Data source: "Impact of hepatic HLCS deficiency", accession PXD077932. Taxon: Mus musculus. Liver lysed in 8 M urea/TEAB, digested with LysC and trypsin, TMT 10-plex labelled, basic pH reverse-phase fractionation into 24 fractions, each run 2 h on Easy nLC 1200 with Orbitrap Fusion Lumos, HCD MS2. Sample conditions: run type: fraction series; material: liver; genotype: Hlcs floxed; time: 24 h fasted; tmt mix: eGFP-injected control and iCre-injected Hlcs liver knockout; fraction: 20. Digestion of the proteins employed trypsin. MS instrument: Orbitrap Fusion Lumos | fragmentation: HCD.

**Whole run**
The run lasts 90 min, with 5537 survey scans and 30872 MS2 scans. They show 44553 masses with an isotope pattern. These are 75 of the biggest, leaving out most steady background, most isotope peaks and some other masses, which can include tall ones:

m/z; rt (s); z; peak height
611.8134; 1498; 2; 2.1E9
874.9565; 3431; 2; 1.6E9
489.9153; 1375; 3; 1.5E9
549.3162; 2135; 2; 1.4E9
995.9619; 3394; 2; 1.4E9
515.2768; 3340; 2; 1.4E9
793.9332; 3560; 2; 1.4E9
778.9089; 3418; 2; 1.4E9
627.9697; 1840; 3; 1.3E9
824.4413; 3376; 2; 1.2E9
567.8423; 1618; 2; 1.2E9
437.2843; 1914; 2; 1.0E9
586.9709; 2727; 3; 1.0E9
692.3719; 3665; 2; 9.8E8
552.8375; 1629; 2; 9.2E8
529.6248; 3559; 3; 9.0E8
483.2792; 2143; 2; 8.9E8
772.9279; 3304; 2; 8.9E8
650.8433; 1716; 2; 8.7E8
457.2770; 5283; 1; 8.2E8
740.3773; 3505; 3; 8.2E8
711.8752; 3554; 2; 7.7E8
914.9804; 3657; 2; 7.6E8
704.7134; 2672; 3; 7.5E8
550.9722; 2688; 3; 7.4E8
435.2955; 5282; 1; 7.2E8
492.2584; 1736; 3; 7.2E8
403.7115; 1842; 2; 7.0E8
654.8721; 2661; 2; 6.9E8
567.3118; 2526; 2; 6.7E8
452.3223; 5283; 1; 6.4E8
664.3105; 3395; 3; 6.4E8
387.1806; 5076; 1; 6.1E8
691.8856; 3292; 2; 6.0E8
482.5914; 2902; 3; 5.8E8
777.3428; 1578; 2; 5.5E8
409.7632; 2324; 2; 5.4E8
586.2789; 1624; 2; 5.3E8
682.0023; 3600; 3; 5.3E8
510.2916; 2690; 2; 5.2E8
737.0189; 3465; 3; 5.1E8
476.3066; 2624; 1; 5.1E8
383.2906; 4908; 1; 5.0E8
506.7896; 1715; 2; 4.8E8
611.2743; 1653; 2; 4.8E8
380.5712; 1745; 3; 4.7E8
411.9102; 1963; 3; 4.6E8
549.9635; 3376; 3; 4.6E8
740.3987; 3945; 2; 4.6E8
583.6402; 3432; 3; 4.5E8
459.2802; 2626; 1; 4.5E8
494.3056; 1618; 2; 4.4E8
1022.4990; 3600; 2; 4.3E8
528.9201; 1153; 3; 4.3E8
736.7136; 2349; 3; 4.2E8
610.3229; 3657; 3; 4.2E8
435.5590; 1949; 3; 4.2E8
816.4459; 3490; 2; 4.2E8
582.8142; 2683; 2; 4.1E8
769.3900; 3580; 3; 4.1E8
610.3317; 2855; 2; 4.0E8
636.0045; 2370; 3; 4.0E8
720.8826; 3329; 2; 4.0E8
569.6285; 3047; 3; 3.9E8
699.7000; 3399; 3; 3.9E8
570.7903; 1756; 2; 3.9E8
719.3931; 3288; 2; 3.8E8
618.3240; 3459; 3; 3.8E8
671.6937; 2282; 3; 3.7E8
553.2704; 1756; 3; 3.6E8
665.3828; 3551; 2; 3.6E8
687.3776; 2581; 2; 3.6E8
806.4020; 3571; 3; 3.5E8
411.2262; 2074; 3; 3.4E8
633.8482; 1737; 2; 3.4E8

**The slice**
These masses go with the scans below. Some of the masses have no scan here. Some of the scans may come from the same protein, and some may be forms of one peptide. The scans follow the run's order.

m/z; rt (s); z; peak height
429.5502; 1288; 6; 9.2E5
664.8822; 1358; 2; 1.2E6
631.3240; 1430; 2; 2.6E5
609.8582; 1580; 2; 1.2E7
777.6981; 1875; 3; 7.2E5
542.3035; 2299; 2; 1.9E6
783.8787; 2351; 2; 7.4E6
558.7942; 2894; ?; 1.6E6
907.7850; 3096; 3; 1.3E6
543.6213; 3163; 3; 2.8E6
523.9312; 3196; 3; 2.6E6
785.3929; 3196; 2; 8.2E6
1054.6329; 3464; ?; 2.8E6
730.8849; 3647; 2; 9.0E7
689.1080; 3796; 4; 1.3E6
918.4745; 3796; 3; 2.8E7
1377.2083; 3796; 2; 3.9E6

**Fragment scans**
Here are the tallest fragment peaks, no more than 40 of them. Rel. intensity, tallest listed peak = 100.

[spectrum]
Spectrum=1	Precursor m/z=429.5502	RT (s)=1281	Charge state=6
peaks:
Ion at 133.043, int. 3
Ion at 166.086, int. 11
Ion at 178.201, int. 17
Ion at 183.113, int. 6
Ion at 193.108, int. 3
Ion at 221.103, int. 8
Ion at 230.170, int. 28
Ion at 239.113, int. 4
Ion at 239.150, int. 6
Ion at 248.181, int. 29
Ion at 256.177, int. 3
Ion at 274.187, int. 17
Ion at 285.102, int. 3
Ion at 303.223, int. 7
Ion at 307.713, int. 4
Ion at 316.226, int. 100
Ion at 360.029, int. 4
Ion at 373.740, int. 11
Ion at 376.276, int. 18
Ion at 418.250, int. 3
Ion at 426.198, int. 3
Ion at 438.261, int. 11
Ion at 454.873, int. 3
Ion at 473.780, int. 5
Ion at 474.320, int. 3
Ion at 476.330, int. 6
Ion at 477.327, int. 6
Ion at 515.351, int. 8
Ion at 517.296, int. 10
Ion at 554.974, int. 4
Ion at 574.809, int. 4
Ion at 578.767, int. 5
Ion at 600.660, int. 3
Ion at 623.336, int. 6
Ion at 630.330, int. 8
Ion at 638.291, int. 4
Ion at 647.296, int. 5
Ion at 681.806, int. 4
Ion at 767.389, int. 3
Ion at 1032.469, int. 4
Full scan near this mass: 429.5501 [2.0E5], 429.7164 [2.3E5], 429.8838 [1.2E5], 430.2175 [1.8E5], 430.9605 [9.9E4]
Match: (tmt)-VM(ox)HTQC(cam)HSTPDSAEDVRK(tmt), 90%
Assigned peaks:
376.276: y1
316.226: y3++
373.740: y4++
438.261: y5++
473.780: y6++
517.296: y7++
574.809: y8++
623.336: y9++
515.351: y2-NH3
307.713: y3-NH3++
221.103: int HT-H2O
239.113: int HT
256.177: int VR
285.102: int M(ox)H
133.043: immonium C(cam)
230.170: intact tag

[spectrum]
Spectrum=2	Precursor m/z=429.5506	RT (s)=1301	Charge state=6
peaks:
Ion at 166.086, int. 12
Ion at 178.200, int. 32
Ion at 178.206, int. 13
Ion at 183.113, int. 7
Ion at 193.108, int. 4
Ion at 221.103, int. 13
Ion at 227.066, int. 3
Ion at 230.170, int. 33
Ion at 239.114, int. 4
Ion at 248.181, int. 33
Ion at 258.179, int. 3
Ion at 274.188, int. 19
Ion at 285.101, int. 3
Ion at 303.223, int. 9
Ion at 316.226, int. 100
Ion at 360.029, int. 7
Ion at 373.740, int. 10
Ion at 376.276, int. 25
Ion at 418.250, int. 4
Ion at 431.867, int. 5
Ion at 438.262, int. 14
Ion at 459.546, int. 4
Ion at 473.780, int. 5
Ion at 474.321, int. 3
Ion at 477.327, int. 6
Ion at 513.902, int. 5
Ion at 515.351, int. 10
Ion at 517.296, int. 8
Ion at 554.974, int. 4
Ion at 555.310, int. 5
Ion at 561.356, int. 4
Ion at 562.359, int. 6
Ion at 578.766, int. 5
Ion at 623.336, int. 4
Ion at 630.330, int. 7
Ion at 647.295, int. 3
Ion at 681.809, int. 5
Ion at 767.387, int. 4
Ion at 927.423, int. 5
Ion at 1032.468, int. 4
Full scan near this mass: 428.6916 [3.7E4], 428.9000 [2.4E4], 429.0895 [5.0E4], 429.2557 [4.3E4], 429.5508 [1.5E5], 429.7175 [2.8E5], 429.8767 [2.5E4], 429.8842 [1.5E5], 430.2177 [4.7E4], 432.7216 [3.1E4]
The same precursor as scan 1 and at about the same time. Shared peaks include that scan's y1, y3++, y4++, y5++, y6++, y7++ and y9++.
Match: (tmt)-VM(ox)HTQC(cam)HSTPDSAEDVRK(tmt), 90%
Assigned peaks:
376.276: y1
316.226: y3++
373.740: y4++
438.262: y5++
473.780: y6++
517.296: y7++
623.336: y9++
513.902: b11+++
515.351: y2-NH3
258.179: y2-NH3++
221.103: int HT-H2O
239.114: int HT
285.101: int M(ox)H
230.170: intact tag

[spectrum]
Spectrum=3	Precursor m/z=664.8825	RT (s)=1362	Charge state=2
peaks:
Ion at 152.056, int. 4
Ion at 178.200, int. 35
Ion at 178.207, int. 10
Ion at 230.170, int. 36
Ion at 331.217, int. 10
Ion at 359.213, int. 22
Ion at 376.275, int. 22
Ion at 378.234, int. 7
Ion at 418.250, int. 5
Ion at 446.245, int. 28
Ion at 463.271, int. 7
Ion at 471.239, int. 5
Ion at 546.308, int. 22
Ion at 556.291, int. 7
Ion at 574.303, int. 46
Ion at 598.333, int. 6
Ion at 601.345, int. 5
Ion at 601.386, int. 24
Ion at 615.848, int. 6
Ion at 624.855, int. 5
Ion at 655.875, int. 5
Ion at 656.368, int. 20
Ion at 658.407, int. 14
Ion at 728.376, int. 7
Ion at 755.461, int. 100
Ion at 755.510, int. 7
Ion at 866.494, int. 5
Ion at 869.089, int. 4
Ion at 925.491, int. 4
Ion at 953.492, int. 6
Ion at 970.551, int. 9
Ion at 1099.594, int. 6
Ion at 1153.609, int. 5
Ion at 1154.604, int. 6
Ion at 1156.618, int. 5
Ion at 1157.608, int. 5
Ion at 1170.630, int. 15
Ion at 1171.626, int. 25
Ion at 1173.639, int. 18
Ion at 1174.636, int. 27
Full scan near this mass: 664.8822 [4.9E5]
Match: (tmt)-ESQPGPQK(tmt), 99%
Assigned peaks:
376.275: y1
601.386: y3
658.407: y4
755.461: y5
378.234: y5++
970.551: y7
359.213: b1
446.245: b2
574.303: b3
728.376: b5
953.492: b7
866.494: y6-NH3
556.291: b3-H2O
331.217: a1
418.250: a2
546.308: a3
925.491: a7
655.875: prec-H2O++
656.368: prec-NH3++
230.170: intact tag

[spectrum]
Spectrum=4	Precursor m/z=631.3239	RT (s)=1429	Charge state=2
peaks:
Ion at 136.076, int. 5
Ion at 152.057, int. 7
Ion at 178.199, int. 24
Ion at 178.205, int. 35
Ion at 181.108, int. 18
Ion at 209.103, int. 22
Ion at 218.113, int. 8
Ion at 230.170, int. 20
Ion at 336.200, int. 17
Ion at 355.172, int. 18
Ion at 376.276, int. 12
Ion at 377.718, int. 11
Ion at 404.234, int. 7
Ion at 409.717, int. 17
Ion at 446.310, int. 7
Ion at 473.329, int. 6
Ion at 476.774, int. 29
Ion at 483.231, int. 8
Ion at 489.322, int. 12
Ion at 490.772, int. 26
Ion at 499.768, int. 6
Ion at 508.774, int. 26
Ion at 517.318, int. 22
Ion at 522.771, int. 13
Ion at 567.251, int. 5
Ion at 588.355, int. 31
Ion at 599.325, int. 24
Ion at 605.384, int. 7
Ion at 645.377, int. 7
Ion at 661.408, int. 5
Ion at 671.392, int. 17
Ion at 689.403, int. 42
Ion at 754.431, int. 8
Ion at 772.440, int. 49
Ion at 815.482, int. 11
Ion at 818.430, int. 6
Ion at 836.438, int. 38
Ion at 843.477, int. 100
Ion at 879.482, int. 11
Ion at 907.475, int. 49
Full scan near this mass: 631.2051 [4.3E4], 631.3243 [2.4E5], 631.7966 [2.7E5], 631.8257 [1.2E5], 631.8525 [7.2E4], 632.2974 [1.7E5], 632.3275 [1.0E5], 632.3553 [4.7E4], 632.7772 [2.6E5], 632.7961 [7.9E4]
Match: (tmt)-SSLATM(ox)AHAQ, 99%
Assigned peaks:
218.113: y2
355.172: y3
404.234: b2
517.318: b3
588.355: b4
689.403: b5
836.438: b6
907.475: b7
522.771: b8++
671.392: b5-H2O
772.440: b6-CH4SO
818.430: b6-H2O
843.477: b7-CH4SO
489.322: a3
661.408: a5
879.482: a7
599.325: prec-CH4SO++
230.170: intact tag

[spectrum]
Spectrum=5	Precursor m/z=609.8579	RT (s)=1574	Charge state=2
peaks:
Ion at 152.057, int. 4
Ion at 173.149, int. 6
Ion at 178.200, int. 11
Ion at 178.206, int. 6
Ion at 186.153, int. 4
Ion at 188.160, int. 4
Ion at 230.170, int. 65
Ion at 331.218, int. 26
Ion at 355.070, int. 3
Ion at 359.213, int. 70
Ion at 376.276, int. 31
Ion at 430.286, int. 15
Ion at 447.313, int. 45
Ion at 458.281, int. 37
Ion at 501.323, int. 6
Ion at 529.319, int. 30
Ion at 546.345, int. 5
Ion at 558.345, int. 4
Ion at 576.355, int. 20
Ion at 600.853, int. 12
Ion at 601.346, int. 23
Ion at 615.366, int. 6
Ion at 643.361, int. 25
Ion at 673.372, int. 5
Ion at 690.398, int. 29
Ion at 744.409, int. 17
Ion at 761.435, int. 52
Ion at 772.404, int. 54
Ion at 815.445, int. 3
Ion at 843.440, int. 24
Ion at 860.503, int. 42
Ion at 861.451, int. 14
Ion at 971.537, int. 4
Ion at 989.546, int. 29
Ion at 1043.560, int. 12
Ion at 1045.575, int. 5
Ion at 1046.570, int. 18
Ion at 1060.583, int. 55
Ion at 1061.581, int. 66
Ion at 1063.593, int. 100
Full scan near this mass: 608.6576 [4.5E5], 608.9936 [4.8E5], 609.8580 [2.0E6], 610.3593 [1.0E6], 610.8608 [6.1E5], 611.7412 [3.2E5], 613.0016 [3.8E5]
Match: (tmt)-EVANEAK(tmt), 99%
Assigned peaks:
376.276: y1
447.313: y2
576.355: y3
690.398: y4
761.435: y5
860.503: y6
359.213: b1
458.281: b2
529.319: b3
643.361: b4
772.404: b5
843.440: b6
558.345: y3-H2O
673.372: y4-NH3
744.409: y5-NH3
331.218: a1
430.286: a2
501.323: a3
615.366: a4
815.445: a6
600.853: prec-H2O++
601.346: prec-NH3++
230.170: intact tag

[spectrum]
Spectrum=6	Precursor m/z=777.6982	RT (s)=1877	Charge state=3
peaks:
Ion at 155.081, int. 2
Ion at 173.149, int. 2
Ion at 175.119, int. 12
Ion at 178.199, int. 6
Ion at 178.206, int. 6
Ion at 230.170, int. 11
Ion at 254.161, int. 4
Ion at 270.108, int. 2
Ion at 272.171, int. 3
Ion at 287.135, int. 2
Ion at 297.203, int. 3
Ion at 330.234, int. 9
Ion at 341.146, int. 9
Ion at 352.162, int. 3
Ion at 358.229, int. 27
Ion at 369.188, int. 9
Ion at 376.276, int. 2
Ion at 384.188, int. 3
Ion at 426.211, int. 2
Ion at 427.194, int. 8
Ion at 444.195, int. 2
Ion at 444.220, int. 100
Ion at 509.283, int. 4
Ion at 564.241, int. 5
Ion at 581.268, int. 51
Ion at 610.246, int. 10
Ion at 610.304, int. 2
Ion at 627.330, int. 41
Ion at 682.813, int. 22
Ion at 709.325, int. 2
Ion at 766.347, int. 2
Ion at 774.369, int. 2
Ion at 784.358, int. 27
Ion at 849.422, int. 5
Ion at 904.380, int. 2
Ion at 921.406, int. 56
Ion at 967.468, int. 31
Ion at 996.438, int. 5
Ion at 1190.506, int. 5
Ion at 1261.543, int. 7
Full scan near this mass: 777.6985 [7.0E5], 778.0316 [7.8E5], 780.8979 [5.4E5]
Match: (tmt)-QPGDPGADPRDPDPGADPGDR, 90%
Assigned peaks:
175.119: y1
444.220: y4
784.358: y8
996.438: y10
682.813: y13++
358.229: b1
627.330: b4
967.468: b8
774.369: b13++
426.211: y4-H2O
427.194: y4-NH3
766.347: y8-H2O
610.304: b4-NH3
330.234: a1
155.081: int PG
254.161: int PR
270.108: int PGD
341.146: int DPGA
369.188: int DPR
581.268: int PRDPD
230.170: intact tag

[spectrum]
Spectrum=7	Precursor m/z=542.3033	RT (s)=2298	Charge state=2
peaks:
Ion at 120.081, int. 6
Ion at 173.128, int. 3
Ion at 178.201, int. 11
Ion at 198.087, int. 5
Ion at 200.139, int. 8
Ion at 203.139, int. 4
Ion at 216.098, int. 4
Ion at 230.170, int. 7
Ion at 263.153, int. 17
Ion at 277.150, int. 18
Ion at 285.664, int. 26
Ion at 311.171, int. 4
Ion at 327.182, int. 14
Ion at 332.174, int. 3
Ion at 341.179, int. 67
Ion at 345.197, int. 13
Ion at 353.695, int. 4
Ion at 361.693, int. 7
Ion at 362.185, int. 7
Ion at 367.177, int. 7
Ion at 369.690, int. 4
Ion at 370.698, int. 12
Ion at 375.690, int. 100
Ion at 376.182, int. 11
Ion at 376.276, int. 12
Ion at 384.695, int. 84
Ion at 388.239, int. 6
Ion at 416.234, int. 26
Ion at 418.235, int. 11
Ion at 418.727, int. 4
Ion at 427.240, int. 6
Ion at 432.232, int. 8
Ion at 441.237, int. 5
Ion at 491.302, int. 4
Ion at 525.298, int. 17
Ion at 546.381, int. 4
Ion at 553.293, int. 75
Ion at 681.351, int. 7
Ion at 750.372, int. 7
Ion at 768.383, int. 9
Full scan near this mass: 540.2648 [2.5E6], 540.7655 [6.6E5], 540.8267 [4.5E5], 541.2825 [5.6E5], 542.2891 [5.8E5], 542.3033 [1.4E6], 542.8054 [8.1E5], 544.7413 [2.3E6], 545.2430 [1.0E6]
Match: (tmt)-DAHQSLLA, 98%
Assigned peaks:
203.139: y2
345.197: b1
416.234: b2
553.293: b3
681.351: b4
341.179: b4++
768.383: b5
384.695: b5++
441.237: b6++
361.693: y7-NH3++
332.174: b4-H2O++
750.372: b5-H2O
375.690: b5-H2O++
376.182: b5-NH3++
432.232: b6-H2O++
388.239: a2
525.298: a3
198.087: int QS-H2O
216.098: int QS
230.170: intact tag

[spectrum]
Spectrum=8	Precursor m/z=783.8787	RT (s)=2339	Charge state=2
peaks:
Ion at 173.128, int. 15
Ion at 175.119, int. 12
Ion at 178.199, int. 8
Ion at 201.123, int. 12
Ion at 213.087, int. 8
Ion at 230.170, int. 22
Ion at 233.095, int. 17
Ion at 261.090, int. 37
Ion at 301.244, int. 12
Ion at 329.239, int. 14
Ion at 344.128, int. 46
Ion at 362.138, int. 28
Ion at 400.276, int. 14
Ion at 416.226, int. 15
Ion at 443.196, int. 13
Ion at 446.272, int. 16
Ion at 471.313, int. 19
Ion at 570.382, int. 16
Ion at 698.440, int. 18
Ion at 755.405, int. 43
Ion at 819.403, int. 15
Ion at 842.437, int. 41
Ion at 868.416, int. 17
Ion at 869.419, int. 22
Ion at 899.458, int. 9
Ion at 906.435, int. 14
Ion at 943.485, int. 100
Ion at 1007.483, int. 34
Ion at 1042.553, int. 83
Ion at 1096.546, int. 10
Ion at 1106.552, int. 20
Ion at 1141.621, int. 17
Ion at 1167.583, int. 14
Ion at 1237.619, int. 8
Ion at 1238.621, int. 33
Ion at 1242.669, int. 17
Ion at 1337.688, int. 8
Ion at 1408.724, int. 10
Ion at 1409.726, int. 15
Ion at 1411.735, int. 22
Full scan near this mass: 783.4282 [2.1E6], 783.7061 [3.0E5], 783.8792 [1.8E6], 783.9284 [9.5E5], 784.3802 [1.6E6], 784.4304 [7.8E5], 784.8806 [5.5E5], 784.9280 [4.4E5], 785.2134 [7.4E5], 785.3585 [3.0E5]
Match: METVVTSPM(ox)EGTIR, 95%
Assigned peaks:
175.119: y1
446.272: y4
819.403: y7
906.435: y8
1007.483: y9
1106.552: y10
261.090: b2
362.138: b3
755.405: y7-CH4SO
842.437: y8-CH4SO
943.485: y9-CH4SO
1042.553: y10-CH4SO
1141.621: y11-CH4SO
1242.669: y12-CH4SO
344.128: b3-H2O
443.196: b4-H2O
233.095: a2

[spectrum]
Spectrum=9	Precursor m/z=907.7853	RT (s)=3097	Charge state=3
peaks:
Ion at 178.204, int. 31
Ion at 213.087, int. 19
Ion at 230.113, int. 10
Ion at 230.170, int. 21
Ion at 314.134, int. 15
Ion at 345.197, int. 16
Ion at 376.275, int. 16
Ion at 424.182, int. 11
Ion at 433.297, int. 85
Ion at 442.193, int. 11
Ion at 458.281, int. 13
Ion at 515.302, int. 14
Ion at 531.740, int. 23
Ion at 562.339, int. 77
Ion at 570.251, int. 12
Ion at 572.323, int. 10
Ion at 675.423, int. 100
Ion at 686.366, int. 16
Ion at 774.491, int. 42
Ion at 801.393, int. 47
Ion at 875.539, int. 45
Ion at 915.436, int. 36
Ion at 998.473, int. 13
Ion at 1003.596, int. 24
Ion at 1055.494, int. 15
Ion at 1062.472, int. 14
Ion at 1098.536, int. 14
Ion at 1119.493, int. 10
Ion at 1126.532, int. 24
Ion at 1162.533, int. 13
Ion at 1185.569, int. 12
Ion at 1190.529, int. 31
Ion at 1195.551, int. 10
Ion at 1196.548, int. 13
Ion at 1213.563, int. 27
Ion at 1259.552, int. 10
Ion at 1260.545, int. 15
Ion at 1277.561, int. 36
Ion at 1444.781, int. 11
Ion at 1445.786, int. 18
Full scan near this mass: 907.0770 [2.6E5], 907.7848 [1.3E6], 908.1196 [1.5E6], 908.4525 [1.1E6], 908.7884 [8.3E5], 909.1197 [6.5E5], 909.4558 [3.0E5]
Match: (tmt)-DLGGNDNM(ox)GASPDTQQTVIEGK(tmt), 99%
Assigned peaks:
376.275: y1
433.297: y2
562.339: y3
675.423: y4
774.491: y5
875.539: y6
1003.596: y7
1444.781: y11
345.197: b1
458.281: b2
515.302: b3
572.323: b4
686.366: b5
801.393: b6
915.436: b7
1062.472: b8
1119.493: b9
1190.529: b10
1277.561: b11
998.473: b8-CH4SO
1055.494: b9-CH4SO
1126.532: b10-CH4SO
1213.563: b11-CH4SO
1259.552: b11-H2O
1260.545: b11-NH3
1162.533: a10
213.087: int PD
230.113: int TQ
314.134: int PDT
442.193: int PDTQ
570.251: int PDTQQ
230.170: intact tag
1445.786: y11 isotope

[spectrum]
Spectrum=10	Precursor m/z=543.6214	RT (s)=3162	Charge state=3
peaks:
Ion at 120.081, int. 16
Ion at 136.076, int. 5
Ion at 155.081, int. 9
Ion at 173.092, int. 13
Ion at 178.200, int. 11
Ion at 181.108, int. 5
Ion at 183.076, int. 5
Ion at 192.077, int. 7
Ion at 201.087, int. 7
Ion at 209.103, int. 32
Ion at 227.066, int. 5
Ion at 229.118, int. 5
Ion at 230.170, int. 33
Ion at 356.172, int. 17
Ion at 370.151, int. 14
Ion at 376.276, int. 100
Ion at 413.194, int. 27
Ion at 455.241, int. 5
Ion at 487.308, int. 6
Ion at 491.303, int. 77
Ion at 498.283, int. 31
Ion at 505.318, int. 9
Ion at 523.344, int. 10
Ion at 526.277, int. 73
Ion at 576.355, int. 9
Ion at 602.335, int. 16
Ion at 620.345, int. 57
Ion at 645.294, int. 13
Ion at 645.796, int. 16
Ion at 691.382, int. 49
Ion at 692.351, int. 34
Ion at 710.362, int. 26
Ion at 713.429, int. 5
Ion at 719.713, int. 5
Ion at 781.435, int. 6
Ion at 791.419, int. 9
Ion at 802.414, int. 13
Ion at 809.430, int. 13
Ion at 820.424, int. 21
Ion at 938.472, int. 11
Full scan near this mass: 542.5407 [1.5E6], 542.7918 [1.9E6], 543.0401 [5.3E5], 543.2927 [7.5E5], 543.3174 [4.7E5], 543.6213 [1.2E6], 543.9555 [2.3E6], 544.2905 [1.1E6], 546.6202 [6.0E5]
Match: AHFGLPSVEAEDK(tmt), 99%
Assigned peaks:
376.276: y1
491.303: y2
620.345: y3
691.382: y4
820.424: y5
209.103: b2
356.172: b3
413.194: b4
526.277: b5
710.362: b7
809.430: b8
938.472: b9
602.335: y3-H2O
802.414: y5-H2O
692.351: b7-H2O
791.419: b8-H2O
181.108: a2
498.283: a5
781.435: a8
173.092: int EA-CO
183.076: int EA-H2O
201.087: int EA
229.118: int VE
455.241: int HFGL
120.081: immonium F
230.170: intact tag

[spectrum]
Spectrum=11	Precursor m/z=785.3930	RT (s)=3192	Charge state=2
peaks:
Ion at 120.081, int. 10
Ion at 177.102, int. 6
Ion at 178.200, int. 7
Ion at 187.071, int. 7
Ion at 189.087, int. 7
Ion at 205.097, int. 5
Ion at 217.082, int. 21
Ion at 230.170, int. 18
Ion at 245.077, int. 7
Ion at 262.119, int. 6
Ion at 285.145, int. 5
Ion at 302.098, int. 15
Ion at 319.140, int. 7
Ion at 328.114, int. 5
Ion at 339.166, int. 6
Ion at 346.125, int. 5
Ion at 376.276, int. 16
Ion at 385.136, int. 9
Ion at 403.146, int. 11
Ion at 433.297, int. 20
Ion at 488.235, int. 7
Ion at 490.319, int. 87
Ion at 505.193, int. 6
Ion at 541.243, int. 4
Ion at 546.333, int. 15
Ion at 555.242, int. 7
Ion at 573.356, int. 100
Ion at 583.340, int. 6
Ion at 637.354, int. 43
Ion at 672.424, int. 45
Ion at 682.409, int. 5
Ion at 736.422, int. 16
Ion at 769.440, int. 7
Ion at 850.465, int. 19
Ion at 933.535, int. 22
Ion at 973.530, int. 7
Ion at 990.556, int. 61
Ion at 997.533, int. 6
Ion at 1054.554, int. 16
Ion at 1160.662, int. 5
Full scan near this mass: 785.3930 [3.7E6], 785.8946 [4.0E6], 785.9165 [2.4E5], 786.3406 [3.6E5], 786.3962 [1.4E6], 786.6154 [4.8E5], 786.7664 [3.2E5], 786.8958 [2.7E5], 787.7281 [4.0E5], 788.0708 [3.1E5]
Match: TDEGLGFNVM(ox)GGK(tmt), 99%
Assigned peaks:
376.276: y1
433.297: y2
490.319: y3
637.354: y4
736.422: y5
850.465: y6
997.533: y7
1054.554: y8
217.082: b2
346.125: b3
403.146: b4
573.356: y4-CH4SO
672.424: y5-CH4SO
933.535: y7-CH4SO
990.556: y8-CH4SO
1160.662: y10-CH4SO
328.114: b3-H2O
385.136: b4-H2O
555.242: b6-H2O
189.087: a2
177.102: int GF-CO
187.071: int EG
205.097: int GF
245.077: int DE
262.119: int FN
302.098: int DEG
319.140: int GFN
120.081: immonium F
230.170: intact tag

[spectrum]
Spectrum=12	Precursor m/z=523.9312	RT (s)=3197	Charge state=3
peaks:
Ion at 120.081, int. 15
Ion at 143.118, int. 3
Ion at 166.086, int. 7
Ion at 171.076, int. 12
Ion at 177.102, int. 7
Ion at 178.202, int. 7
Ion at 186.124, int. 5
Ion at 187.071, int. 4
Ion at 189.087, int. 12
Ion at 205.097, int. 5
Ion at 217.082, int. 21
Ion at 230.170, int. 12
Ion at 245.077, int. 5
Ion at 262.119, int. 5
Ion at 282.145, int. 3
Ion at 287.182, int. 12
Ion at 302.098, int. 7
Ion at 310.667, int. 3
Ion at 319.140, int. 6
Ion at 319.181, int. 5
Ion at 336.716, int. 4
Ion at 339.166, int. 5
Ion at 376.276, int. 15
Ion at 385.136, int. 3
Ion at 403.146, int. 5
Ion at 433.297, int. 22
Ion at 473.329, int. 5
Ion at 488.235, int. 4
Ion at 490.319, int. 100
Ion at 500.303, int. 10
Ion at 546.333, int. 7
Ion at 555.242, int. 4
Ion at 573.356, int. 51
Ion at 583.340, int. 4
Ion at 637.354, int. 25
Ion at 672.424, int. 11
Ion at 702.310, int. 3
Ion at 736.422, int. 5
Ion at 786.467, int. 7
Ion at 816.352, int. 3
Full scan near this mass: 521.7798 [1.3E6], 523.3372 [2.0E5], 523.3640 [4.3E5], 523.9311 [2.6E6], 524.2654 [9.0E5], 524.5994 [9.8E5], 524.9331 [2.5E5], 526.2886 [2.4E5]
The same neutral mass as scan 11, in a different charge state and at about the same time. The peaks in common include scan 11's b2, b4, y1, y2, y3, y4 and y5.
Match: TDEGLGFNVM(ox)GGK(tmt), 99%
Assigned peaks:
376.276: y1
433.297: y2
490.319: y3
637.354: y4
319.181: y4++
736.422: y5
217.082: b2
403.146: b4
573.356: y4-CH4SO
287.182: y4-CH4SO++
310.667: y4-NH3++
672.424: y5-CH4SO
786.467: y6-CH4SO
385.136: b4-H2O
555.242: b6-H2O
702.310: b7-H2O
816.352: b8-H2O
189.087: a2
177.102: int GF-CO
187.071: int EG
205.097: int GF
245.077: int DE
262.119: int FN
302.098: int DEG
319.140: int GFN
120.081: immonium F
230.170: intact tag

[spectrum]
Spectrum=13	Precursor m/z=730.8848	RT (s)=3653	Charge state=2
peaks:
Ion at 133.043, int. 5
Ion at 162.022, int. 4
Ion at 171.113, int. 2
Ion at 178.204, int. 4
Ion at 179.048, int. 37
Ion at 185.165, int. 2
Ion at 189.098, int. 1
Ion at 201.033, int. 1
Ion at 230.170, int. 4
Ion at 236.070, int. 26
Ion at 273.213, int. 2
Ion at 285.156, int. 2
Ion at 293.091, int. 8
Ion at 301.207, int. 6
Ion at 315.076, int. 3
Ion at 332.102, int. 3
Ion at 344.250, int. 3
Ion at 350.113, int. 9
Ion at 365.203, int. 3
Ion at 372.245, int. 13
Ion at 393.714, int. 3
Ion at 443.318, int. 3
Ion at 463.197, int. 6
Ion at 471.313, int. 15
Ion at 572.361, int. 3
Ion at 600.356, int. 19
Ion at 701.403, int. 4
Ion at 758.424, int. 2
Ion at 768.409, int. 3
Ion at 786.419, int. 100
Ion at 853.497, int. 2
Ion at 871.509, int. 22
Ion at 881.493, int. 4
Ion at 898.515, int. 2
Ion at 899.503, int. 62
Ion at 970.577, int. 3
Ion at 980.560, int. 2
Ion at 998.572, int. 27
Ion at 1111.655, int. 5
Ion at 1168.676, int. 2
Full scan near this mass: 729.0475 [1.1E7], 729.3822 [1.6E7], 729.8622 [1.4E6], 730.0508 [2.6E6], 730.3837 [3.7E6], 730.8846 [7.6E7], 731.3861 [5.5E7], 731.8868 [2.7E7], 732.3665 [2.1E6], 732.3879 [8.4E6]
Match: no reliable match

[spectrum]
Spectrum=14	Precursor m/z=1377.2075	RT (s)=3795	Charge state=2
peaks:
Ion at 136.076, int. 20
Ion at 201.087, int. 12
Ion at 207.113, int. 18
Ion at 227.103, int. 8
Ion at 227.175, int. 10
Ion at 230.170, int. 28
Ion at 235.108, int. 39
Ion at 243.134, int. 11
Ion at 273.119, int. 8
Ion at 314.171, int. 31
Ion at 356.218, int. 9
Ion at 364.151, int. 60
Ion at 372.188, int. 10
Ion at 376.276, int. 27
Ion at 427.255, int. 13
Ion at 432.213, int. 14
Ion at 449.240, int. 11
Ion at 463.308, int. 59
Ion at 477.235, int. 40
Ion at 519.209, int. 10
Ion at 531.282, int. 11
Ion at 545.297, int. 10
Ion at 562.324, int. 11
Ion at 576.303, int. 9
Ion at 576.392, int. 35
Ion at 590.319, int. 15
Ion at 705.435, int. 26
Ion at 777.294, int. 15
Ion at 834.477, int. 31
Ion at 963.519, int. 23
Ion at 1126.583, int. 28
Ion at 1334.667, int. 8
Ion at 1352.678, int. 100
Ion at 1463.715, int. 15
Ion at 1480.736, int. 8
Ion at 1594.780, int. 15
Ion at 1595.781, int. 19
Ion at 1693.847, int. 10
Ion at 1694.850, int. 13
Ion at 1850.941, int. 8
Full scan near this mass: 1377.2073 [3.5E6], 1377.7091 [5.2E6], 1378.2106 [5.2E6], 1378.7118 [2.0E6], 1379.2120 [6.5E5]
Match: YAELLVSQGVVNQPEYEEEISK(tmt), 99%
Assigned peaks:
376.276: y1
463.308: y2
576.392: y3
705.435: y4
834.477: y5
963.519: y6
1126.583: y7
1352.678: y9
1480.736: y10
1594.780: y11
1693.847: y12
235.108: b2
364.151: b3
477.235: b4
590.319: b5
1334.667: y9-H2O
1463.715: y10-NH3
207.113: a2
449.240: a4
562.324: a5
201.087: int AE
227.103: int PE
227.175: int LL
243.134: int EL
273.119: int SQG
314.171: int AEL
356.218: int ELL
372.188: int VSQG
427.255: int AELL
519.209: int PEYE
777.294: int PEYEEE
136.076: immonium Y
230.170: intact tag
1595.781: y11 isotope
1694.850: y12 isotope

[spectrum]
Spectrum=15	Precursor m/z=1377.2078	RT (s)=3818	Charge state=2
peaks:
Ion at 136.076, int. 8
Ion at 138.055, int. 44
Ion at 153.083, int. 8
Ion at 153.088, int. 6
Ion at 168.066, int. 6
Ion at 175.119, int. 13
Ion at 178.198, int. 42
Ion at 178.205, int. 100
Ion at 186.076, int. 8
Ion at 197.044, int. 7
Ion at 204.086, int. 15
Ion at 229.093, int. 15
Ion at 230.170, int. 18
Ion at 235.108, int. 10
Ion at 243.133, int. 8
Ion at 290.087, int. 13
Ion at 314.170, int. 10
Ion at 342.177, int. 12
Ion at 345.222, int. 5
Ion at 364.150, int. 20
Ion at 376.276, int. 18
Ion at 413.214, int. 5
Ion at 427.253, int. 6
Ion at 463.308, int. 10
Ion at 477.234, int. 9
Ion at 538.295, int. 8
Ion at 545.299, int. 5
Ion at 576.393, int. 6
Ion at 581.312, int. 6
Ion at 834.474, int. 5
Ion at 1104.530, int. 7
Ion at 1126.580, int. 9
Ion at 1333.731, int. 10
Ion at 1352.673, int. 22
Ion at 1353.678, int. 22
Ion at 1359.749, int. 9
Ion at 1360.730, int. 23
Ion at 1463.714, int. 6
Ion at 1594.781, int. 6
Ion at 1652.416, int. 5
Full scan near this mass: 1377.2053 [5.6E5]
The same precursor as scan 14 and at about the same time. Recurring here: scan 14's b4, y1, y2, y3, y5, y7, y9 and y11.
Match: YAELLVSQGVVNQPEYEEEISK(tmt), 90%
Assigned peaks:
376.276: y1
463.308: y2
576.393: y3
834.474: y5
1126.580: y7
1352.673: y9
1594.781: y11
235.108: b2
364.150: b3
477.234: b4
1463.714: y10-NH3
314.170: int AEL
342.177: int VNQ
427.253: int AELL
136.076: immonium Y
230.170: intact tag
1353.678: y9 isotope

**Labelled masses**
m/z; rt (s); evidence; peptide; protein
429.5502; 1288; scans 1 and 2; (tmt)-VM(ox)HTQC(cam)HSTPDSAEDVRK(tmt); Ahsg
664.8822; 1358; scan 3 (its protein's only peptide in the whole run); (tmt)-ESQPGPQK(tmt); Ecd (rests on one peptide)
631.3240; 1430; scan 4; (tmt)-SSLATM(ox)AHAQ; Ogdh
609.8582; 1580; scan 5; (tmt)-EVANEAK(tmt); Pigr
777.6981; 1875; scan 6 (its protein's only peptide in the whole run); (tmt)-QPGDPGADPRDPDPGADPGDR; Akap17a (rests on one peptide)
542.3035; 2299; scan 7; (tmt)-DAHQSLLA; Pc
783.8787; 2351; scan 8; METVVTSPM(ox)EGTIR; Pc
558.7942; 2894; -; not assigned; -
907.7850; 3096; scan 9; (tmt)-DLGGNDNM(ox)GASPDTQQTVIEGK(tmt); Pigr
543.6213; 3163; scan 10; AHFGLPSVEAEDK(tmt); Ap1m1
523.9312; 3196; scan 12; TDEGLGFNVM(ox)GGK(tmt); Lin7a
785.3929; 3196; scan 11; TDEGLGFNVM(ox)GGK(tmt); Lin7a
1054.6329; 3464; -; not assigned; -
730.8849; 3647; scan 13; not assigned; -
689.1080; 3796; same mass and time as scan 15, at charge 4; YAELLVSQGVVNQPEYEEEISK(tmt); Ogdh
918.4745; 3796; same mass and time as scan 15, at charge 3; YAELLVSQGVVNQPEYEEEISK(tmt); Ogdh
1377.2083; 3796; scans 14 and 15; YAELLVSQGVVNQPEYEEEISK(tmt); Ogdh

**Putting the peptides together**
- Scans 4, 14 and 15: 2 peptides of 2-oxoglutarate dehydrogenase complex component E1 (Ogdh, Q60597). These scans cover residues 102-111 and 540-561 of its 1023 residues.
- Scans 5 and 9: 2 peptides of Polymeric immunoglobulin receptor (Pigr, O70570). These scans cover residues 262-268 and 698-719 of its 771 residues.
- Scans 7 and 8: 2 peptides of Pyruvate carboxylase, mitochondrial (Pc, Q05920). These scans cover residues 572-579 and 1145-1158 of its 1178 residues.